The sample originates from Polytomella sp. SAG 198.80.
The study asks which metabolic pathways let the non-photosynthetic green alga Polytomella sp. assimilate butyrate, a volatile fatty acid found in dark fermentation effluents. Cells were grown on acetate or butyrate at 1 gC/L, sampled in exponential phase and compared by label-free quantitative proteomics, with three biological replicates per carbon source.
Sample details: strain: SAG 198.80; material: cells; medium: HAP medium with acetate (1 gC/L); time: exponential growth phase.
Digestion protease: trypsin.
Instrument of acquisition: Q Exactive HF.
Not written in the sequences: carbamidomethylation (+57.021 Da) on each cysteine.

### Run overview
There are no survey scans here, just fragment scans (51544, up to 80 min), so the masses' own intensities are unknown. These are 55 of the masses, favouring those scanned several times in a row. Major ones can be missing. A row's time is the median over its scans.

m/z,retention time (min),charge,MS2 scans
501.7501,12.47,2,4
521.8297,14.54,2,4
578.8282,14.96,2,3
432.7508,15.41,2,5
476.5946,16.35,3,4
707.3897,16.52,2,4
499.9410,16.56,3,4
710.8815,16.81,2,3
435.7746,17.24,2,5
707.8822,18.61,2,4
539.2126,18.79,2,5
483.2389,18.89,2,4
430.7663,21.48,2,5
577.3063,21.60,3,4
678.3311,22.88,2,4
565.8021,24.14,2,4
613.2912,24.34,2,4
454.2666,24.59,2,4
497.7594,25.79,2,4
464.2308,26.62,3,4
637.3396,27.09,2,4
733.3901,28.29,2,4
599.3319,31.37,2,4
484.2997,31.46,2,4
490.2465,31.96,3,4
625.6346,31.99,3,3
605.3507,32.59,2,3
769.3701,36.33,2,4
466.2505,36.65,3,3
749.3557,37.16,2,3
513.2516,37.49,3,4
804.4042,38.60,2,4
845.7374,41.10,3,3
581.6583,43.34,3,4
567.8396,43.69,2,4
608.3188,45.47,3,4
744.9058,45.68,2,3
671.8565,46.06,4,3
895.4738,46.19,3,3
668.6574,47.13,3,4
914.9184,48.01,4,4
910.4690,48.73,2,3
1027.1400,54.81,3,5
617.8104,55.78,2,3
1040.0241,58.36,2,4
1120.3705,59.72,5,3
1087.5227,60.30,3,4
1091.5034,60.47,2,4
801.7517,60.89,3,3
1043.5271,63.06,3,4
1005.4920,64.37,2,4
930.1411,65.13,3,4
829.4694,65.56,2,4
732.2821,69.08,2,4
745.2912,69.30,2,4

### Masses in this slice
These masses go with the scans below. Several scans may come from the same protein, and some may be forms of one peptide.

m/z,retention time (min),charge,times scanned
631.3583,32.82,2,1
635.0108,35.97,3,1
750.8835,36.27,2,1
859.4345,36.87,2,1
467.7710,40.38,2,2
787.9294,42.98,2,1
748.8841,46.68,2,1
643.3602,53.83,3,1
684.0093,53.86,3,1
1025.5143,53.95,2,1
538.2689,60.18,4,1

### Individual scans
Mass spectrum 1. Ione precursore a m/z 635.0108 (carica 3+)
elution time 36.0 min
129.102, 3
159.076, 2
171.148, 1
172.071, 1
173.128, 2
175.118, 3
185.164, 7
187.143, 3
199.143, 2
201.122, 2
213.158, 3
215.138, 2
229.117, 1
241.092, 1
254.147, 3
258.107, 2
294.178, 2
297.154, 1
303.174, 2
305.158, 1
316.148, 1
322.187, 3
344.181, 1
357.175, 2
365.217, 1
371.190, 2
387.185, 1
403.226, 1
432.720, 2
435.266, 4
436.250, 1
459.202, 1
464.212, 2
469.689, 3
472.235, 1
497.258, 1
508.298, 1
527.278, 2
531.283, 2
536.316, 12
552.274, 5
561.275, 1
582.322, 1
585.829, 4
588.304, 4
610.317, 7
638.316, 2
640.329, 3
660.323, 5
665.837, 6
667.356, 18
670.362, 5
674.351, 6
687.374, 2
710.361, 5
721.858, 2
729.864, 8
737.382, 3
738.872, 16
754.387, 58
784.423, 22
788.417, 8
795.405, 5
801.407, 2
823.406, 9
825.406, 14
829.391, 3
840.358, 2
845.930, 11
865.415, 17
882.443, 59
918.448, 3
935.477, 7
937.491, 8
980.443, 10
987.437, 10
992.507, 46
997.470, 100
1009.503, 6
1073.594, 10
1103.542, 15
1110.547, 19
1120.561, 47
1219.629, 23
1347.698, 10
First choice: VLTLEQVQGFKEQLDR - firm
From: PCI domain-containing protein (PPAR00522_LOCUS22308, A0A7S0YXQ5, Polytomella parva)
What each peak is: 1120.561 = y9 | 992.507 = y8 | 1219.629 = y10 | 667.356 = b6-NH3 | 738.872 = y12++ | 1103.542 = y9-NH3 | 845.930 = y14++ | 1347.698 = y11 | 729.864 = y12-H2O++ | 788.417 = y6 | 935.477 = y7 | 610.317 = y10++ | 185.164 = a2 | 665.837 = y11-NH3++ | 674.351 = y11++ | 552.274 = y9-NH3++ | 795.405 = y13++ | 660.323 = y5 | 175.118 = y1 | 918.448 = y7-NH3 | 213.158 = b2 | 531.283 = y4 | 357.175 = int(EQV) | 371.190 = int(LEQ) | 472.235 = int(TLEQ) | 344.181 = int(TLE) | 403.226 = y3

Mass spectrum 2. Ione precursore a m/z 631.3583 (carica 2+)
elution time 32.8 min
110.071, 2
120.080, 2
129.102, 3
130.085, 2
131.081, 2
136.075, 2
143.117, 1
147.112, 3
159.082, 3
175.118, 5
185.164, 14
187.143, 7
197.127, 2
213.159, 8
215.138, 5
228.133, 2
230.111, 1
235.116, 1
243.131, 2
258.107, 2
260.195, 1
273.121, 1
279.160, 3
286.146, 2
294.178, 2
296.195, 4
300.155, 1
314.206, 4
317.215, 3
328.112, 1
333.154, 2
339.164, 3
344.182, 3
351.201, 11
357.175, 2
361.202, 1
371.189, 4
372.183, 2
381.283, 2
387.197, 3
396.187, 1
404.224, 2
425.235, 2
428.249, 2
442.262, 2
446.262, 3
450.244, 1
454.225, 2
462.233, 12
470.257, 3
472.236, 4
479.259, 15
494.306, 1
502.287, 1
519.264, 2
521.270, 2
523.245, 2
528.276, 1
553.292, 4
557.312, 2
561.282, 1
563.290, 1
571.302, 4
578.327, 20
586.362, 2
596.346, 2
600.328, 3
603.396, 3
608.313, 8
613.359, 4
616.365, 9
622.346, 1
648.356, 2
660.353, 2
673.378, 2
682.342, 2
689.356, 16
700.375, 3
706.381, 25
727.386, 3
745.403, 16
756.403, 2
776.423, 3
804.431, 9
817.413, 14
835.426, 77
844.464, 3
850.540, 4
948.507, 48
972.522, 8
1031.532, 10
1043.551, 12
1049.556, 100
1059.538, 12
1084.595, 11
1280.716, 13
Relative to scan 1, this peptide measures about 641.31 Da lighter. The peaks in common include scan 1's b2. Shifted by that mass: that scan's y6 to 147.112 (y1 here), y8 to 351.201 (y3 here), y9 to 479.259 (y4 here), y10 to 578.327 (y5 here), y11 to 706.381 (y6 here).
First choice: VLTLEQVQGFK - firm
From: PCI domain-containing protein (PPAR00522_LOCUS22308, A0A7S0YXQ5, Polytomella parva)
What each peak is: 1049.556 = y9 | 835.426 = y7 | 948.507 = y8 | 706.381 = y6 | 578.327 = y5 | 689.356 = y6-NH3 | 479.259 = y4 | 817.413 = y7-H2O | 185.164 = a2 | 462.233 = y4-NH3 | 351.201 = y3 | 213.159 = b2 | 187.143 = int(LT-CO) | 215.138 = int(LT) | 472.236 = int(TLEQ) | 371.189 = int(LEQ) | 296.195 = b3-H2O | 314.206 = b3 | 147.112 = y1 | 470.257 = int(LEQV) | 129.102 = y1-H2O | 339.164 = int(EQV-H2O) | 344.182 = int(TLE) | 357.175 = int(EQV) | 120.080 = imm. F | 258.107 = int(EQ) | 294.178 = y2 | 228.133 = int(QV) | 197.127 = int(LT-H2O) | 243.131 = int(LE) | 333.154 = int(QGF) | 130.085 = y1-NH3 | 622.346 = precursor-H2O++ | 230.111 = int(EQ-CO)

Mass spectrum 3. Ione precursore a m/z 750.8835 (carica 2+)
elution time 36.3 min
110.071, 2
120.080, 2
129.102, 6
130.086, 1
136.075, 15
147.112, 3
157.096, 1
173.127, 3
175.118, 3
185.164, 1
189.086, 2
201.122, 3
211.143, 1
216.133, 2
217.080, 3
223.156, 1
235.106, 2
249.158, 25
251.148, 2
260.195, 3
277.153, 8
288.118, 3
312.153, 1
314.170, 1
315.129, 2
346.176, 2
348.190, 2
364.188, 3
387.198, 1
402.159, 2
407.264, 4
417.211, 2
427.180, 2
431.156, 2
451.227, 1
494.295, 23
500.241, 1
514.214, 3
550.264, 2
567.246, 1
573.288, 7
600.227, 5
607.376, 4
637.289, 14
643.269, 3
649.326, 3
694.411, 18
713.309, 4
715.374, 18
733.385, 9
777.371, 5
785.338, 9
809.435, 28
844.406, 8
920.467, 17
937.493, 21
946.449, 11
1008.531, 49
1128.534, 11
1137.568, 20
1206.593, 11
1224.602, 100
First choice: YLSEAQDSISFLK - firm
From: PCI domain-containing protein (PPAR00522_LOCUS22308, A0A7S0YXQ5, Polytomella parva)
What each peak is: 1224.602 = y11 | 1008.531 = y9 | 809.435 = y7 | 249.158 = a2 | 494.295 = y4 | 937.493 = y8 | 1137.568 = y10 | 694.411 = y6 | 920.467 = y8-NH3 | 136.075 = imm. Y | 1206.593 = y11-H2O | 277.153 = b2 | 129.102 = y1-H2O | 407.264 = y3 | 607.376 = y5 | 173.127 = int(LS-CO) | 217.080 = int(SE) | 201.122 = int(LS) | 147.112 = y1 | 288.118 = int(SEA) | 260.195 = y2 | 364.188 = b3 | 120.080 = imm. F | 346.176 = b3-H2O | 315.129 = int(AQD) | 402.159 = int(AQDS) | 189.086 = int(SE-CO) | 348.190 = int(ISF) | 235.106 = int(SF) | 130.086 = y1-NH3

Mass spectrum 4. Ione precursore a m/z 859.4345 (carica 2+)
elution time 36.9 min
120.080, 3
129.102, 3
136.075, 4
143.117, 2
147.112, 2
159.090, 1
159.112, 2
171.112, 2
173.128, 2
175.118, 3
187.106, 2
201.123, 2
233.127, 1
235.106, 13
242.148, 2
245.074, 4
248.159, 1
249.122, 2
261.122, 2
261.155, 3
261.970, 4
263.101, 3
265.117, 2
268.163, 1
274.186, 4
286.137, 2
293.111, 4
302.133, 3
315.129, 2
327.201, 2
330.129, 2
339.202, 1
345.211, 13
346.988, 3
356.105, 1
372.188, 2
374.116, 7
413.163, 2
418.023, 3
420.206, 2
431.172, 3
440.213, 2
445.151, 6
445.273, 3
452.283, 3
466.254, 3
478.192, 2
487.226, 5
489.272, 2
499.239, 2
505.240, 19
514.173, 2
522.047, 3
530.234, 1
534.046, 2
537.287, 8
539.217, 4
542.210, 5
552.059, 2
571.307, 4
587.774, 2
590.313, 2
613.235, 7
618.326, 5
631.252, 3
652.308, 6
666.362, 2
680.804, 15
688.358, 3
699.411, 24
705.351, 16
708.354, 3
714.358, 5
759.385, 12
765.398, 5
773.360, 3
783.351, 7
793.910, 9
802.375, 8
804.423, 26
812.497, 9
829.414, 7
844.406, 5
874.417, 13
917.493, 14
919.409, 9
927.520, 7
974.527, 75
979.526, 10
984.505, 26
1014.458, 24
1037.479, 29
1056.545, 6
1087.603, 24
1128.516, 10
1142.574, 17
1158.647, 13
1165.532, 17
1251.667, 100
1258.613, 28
First choice: SVDEEAIGIVSLCPTK - firm
From: PCI domain-containing protein (PPAR00522_LOCUS22308, A0A7S0YXQ5, Polytomella parva)
What each peak is: 974.527 = y9 | 804.423 = y7 | 1087.603 = y10 | 505.240 = y4 | 705.351 = y6 | 345.211 = y3 | 1158.647 = y11 | 783.351 = b8-H2O | 374.116 = int(DEE) | 445.151 = int(DEEA) | 542.210 = b5-H2O | 487.226 = y4-H2O | 618.326 = y5 | 302.133 = b3 | 631.252 = b6 | 129.102 = y1-H2O | 431.172 = b4 | 159.112 = a2 | 147.112 = y1 | 187.106 = b2 | 330.129 = int(EEA) | 413.163 = b4-H2O | 327.201 = y3-H2O | 242.148 = int(AIG) | 248.159 = y2 | 356.105 = int(DEE-H2O)

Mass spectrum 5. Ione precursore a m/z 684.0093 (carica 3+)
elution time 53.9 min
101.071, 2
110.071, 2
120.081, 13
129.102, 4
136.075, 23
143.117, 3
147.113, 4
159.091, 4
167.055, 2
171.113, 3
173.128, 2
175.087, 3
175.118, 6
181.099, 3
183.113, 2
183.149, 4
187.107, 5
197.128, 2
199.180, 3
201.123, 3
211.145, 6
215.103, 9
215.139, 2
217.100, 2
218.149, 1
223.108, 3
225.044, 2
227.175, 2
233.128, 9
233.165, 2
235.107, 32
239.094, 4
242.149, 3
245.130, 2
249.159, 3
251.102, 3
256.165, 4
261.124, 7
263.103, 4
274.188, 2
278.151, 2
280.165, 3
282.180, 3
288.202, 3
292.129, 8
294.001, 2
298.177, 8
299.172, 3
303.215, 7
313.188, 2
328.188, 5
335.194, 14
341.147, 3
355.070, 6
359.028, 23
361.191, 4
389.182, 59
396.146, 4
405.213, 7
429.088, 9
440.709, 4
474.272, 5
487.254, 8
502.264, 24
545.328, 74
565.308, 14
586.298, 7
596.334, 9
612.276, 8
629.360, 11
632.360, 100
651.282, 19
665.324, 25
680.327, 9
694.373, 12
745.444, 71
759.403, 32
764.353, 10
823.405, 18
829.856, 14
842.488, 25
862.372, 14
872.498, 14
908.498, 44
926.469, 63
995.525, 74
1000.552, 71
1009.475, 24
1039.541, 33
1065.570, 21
First choice: DFPYQIYQSYISPLSTK - firm
From: PCI domain-containing protein (PPAR00522_LOCUS22308, A0A7S0YXQ5, Polytomella parva)
What each peak is: 632.360 = y6 | 545.328 = y5 | 995.525 = y9 | 745.444 = y7 | 389.182 = int(PYQ) | 908.498 = y8 | 235.107 = a2 | 665.324 = int(PYQIY) | 502.264 = int(PYQI) | 136.075 = imm. Y | 651.282 = b5 | 335.194 = y3 | 120.081 = imm. F | 764.353 = b6 | 298.177 = int(ISP) | 405.213 = int(YQI) | 129.102 = y1-H2O | 147.113 = y1 | 263.103 = b2 | 280.165 = int(ISP-H2O) | 101.071 = imm. Q

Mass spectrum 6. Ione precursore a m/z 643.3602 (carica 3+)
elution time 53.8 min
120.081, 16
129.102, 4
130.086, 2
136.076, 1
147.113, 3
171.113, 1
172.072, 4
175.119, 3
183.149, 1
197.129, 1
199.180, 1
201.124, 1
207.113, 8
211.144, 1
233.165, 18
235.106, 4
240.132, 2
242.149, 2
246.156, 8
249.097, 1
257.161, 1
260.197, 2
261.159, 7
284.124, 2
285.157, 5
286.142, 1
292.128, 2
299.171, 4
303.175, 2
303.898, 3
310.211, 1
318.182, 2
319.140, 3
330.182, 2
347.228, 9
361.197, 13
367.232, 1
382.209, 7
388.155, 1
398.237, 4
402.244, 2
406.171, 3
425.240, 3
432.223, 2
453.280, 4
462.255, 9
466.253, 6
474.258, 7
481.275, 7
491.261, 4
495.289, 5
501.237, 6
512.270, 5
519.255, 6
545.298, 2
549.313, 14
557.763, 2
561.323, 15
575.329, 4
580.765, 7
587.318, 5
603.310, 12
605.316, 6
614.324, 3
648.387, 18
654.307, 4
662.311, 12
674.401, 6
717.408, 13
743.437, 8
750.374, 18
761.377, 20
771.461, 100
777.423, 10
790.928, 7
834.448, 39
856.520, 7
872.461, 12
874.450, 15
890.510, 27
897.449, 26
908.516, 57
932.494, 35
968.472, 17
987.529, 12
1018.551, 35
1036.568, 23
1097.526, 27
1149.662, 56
First choice: IFSFGNLLQHPIVDSLK - firm
From: PCI domain-containing protein (PPAR00522_LOCUS22308, A0A7S0YXQ5, Polytomella parva)
What each peak is: 771.461 = y7 | 908.516 = y8 | 1149.662 = y10 | 834.448 = y15++ | 890.510 = y8-H2O | 1036.568 = y9 | 233.165 = a2 | 120.081 = imm. F | 561.323 = y5 | 717.408 = y13++ | 462.255 = y4 | 347.228 = y3 | 207.113 = int(FS-CO) | 261.159 = b2 | 674.401 = y6 | 285.157 = int(GNL) | 512.270 = int(PIVDS) | 235.106 = int(FS) | 575.329 = y10++ | 172.072 = int(GN) | 129.102 = y1-H2O | 398.237 = int(GNLL) | 319.140 = int(FGN) | 425.240 = int(PIVD) | 147.113 = y1 | 406.171 = int(SFGN) | 260.197 = y2 | 432.223 = int(FGNL) | 242.149 = int(LQ) | 130.086 = y1-NH3 | 330.182 = b3-H2O | 292.128 = int(SFG) | 201.124 = int(SL) | 211.144 = int(PI) | 183.149 = int(PI-CO) | 310.211 = int(PIV)

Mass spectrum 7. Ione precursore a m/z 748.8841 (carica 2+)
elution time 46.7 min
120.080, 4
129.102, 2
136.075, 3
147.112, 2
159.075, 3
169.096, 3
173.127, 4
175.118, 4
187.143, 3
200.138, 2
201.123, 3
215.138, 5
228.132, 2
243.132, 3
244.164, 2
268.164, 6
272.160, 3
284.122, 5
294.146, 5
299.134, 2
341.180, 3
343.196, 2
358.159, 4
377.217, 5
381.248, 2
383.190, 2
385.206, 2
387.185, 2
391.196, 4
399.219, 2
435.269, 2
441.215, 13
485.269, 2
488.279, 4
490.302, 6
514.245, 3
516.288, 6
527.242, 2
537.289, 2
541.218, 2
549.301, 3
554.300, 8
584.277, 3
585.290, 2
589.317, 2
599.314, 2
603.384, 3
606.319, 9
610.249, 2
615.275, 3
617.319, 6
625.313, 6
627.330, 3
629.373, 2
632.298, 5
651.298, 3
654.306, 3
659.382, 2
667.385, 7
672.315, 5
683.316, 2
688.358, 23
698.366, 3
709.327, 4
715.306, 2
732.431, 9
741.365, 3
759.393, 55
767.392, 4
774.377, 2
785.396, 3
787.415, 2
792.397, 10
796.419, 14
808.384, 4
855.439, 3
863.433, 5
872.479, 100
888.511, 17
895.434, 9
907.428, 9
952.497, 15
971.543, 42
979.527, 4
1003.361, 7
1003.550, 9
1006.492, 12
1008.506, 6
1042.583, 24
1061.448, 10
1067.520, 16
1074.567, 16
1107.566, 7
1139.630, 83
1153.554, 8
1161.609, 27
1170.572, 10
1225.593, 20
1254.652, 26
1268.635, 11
First choice: TGLSADGVELLFM[Oxidation]K - good
From: PCI domain-containing protein (PPAR00522_LOCUS22308, A0A7S0YXQ5, Polytomella parva)
What each peak is: 1161.609 = y11-CH4SO | 1225.593 = y11 | 888.511 = y8-CH4SO | 1067.520 = y9 | 952.497 = y8 | 796.419 = y6 | 441.215 = y3 | 732.431 = y6-CH4SO | 554.300 = y4 | 667.385 = y5 | 490.302 = y4-CH4SO | 377.217 = y3-CH4SO | 294.146 = y2 | 120.080 = imm. F | 159.075 = b2 | 272.160 = b3 | 584.277 = b7-H2O | 341.180 = b4-H2O | 698.366 = y13++ | 603.384 = y5-CH4SO | 129.102 = y1-H2O | 244.164 = a3 | 527.242 = b6-H2O | 147.112 = y1

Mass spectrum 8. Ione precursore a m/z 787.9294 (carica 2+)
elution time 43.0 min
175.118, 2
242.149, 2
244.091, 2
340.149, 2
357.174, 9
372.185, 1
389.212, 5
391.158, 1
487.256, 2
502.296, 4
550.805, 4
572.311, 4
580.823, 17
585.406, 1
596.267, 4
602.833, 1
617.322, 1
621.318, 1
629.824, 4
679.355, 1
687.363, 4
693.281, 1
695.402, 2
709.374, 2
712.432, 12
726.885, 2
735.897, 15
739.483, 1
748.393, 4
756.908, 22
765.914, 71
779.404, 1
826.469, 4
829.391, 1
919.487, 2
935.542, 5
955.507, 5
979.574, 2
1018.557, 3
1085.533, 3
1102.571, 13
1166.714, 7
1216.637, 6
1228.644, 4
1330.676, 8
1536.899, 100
First choice: LQDIFENPLINQK at M+3 - firm
From: PCI domain-containing protein (PPAR00522_LOCUS22308, A0A7S0YXQ5, Polytomella parva)
What each peak is: 1102.571 = y9 | 712.432 = y6 | 357.174 = b3 | 1330.676 = y11 | 389.212 = y3 | 955.507 = y8 | 502.296 = y4 | 826.469 = y7 | 1085.533 = y9-NH3 | 242.149 = b2 | 340.149 = b3-NH3 | 695.402 = y6-NH3 | 372.185 = y3-NH3 | 617.322 = b5

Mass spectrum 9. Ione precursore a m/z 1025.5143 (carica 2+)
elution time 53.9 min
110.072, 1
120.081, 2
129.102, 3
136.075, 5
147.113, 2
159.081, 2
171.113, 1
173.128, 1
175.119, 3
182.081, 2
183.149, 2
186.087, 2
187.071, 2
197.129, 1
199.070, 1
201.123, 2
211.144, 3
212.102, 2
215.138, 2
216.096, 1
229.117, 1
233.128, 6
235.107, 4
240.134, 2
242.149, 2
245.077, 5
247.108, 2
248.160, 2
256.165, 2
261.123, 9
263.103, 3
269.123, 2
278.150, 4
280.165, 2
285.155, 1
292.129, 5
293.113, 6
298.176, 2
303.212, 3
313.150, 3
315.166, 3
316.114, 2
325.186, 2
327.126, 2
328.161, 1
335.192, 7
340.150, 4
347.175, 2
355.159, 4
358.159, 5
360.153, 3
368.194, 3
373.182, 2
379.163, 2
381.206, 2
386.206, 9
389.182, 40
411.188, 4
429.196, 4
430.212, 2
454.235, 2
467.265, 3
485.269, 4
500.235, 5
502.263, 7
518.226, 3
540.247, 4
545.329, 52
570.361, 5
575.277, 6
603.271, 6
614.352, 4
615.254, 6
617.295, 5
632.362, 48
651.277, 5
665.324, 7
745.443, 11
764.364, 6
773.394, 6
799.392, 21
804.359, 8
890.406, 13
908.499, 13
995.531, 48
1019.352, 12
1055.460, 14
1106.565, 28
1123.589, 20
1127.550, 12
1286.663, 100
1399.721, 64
The same neutral mass as scan 5, at another charge and at about the same time. Shared peaks include that scan's b6, y1, y3, y5, y6, y7, y8 and y9.
First choice: DFPYQIYQSYISPLSTK - firm
From: PCI domain-containing protein (PPAR00522_LOCUS22308, A0A7S0YXQ5, Polytomella parva)
What each peak is: 1286.663 = y11 | 545.329 = y5 | 995.531 = y9 | 632.362 = y6 | 389.182 = int(PYQ) | 1106.565 = y10-NH3 | 1123.589 = y10 | 908.499 = y8 | 745.443 = y7 | 261.123 = int(PY) | 502.263 = int(PYQI) | 335.192 = y3 | 665.324 = int(PYQIY) | 764.364 = b6 | 233.128 = int(PY-CO) | 292.129 = int(YQ) | 651.277 = b5 | 136.075 = imm. Y | 614.352 = y6-H2O | 235.107 = a2 | 211.144 = int(PL) | 360.153 = b3 | 263.103 = b2 | 129.102 = y1-H2O | 248.160 = y2 | 298.176 = int(ISP) | 120.081 = imm. F | 379.163 = int(YQS) | 183.149 = int(PL-CO) | 147.113 = y1 | 242.149 = int(QI) | 201.123 = int(IS) | 280.165 = int(ISP-H2O) | 173.128 = int(IS-CO) | 216.096 = int(QS)

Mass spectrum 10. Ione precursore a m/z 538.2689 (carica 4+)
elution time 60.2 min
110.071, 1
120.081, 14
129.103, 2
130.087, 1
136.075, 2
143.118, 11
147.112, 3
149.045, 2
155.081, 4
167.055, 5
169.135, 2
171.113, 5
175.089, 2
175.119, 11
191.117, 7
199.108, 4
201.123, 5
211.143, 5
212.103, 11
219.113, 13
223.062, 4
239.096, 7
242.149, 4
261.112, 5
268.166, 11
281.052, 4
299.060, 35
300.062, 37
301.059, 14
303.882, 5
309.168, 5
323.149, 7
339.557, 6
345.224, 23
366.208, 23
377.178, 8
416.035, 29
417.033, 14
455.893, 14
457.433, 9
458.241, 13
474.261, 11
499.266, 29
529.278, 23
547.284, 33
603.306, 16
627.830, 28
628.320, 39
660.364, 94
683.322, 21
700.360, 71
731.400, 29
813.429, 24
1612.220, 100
First choice: unassigned

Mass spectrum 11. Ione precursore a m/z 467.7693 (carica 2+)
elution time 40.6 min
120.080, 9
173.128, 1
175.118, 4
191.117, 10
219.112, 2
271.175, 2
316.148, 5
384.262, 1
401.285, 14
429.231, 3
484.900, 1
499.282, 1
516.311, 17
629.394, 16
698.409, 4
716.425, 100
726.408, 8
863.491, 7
First choice: AFSLDLIR - firm
From: PCI domain-containing protein (PPAR00522_LOCUS22308, A0A7S0YXQ5, Polytomella parva)
What each peak is: 716.425 = y6 | 516.311 = y4 | 629.394 = y5 | 401.285 = y3 | 191.117 = a2 | 120.080 = imm. F | 863.491 = y7 | 316.148 = int(SLD) | 698.409 = y6-H2O | 175.118 = y1 | 429.231 = int(SLDL) | 219.112 = b2 | 271.175 = y2-NH3 | 499.282 = y4-NH3 | 384.262 = y3-NH3

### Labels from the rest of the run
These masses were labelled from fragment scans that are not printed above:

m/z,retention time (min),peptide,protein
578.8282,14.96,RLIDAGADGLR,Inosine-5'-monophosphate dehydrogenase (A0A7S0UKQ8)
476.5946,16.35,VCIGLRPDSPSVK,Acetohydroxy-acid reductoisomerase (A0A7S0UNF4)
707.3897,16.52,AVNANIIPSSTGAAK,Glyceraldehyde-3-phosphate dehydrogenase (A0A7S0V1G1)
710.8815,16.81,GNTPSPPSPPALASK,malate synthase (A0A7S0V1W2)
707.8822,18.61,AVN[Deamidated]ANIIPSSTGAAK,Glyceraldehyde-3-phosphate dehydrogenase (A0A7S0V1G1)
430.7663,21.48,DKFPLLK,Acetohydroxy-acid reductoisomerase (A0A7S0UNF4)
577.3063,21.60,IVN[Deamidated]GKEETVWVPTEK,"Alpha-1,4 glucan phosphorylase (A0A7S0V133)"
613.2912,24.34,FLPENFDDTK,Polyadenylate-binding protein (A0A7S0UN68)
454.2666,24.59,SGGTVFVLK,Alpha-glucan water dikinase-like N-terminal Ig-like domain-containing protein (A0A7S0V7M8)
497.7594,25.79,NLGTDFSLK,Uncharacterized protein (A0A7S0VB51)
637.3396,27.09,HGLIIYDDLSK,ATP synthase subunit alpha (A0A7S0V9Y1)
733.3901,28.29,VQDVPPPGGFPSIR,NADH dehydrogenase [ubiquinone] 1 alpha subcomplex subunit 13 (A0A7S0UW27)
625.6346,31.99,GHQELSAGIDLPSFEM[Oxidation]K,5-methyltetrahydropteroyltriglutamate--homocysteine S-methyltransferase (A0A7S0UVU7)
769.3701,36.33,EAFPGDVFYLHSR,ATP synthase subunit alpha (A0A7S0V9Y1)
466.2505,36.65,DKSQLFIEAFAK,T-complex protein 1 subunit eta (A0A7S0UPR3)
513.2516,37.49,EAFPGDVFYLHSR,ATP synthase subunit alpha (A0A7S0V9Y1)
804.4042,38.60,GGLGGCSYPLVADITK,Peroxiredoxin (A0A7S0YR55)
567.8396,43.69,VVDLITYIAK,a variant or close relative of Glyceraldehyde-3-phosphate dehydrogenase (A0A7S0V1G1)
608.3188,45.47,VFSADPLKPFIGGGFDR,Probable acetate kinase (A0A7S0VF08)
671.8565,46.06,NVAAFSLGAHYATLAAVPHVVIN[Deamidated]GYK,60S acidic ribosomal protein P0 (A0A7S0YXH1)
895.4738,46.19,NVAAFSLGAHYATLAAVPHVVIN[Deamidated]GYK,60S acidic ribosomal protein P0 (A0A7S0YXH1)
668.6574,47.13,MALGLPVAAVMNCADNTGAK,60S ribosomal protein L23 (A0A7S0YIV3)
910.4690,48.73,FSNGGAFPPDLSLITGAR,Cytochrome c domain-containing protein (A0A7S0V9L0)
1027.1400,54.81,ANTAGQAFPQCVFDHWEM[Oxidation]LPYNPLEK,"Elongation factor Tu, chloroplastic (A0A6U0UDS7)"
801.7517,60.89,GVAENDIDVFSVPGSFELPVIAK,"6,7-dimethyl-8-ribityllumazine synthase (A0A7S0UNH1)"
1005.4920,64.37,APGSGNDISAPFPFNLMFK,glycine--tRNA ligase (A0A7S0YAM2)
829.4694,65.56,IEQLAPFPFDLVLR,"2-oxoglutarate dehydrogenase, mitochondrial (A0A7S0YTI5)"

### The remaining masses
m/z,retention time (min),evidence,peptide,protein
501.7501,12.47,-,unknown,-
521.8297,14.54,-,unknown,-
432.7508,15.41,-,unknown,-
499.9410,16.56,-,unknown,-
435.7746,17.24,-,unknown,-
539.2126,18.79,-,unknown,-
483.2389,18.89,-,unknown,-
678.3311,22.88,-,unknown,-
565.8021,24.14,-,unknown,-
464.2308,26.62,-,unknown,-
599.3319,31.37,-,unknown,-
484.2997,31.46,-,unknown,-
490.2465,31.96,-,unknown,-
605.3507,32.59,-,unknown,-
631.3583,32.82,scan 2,VLTLEQVQGFK,PCI domain-containing protein (A0A7S0YXQ5)
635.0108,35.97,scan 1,VLTLEQVQGFKEQLDR,PCI domain-containing protein (A0A7S0YXQ5)
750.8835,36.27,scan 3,YLSEAQDSISFLK,PCI domain-containing protein (A0A7S0YXQ5)
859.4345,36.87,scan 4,SVDEEAIGIVSLCPTK,PCI domain-containing protein (A0A7S0YXQ5)
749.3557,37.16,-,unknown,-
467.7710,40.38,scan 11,AFSLDLIR,PCI domain-containing protein (A0A7S0YXQ5)
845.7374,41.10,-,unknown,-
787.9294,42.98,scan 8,LQDIFENPLINQK at M+3,PCI domain-containing protein (A0A7S0YXQ5)
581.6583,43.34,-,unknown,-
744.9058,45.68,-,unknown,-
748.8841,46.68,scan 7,TGLSADGVELLFM[Oxidation]K,PCI domain-containing protein (A0A7S0YXQ5)
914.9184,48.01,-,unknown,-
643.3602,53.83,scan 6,IFSFGNLLQHPIVDSLK,PCI domain-containing protein (A0A7S0YXQ5)
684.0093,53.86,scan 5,DFPYQIYQSYISPLSTK,PCI domain-containing protein (A0A7S0YXQ5)
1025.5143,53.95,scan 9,DFPYQIYQSYISPLSTK,PCI domain-containing protein (A0A7S0YXQ5)
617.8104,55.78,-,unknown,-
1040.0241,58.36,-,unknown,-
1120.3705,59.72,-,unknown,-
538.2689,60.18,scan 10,unknown,-
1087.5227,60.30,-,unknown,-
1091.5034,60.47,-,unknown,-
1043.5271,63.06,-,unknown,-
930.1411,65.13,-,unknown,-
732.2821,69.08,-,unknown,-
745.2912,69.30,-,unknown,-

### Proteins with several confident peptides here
- Scans 1, 2, 3, 4, 5, 6, 7, 8, 9 and 11: 9 peptides of PCI domain-containing protein (PPAR00522_LOCUS22308, A0A7S0YXQ5, Polytomella parva). These scans cover residues 42-71, 87-99, 219-235, 314-335, 354-369 and 380-395 of its 397 residues.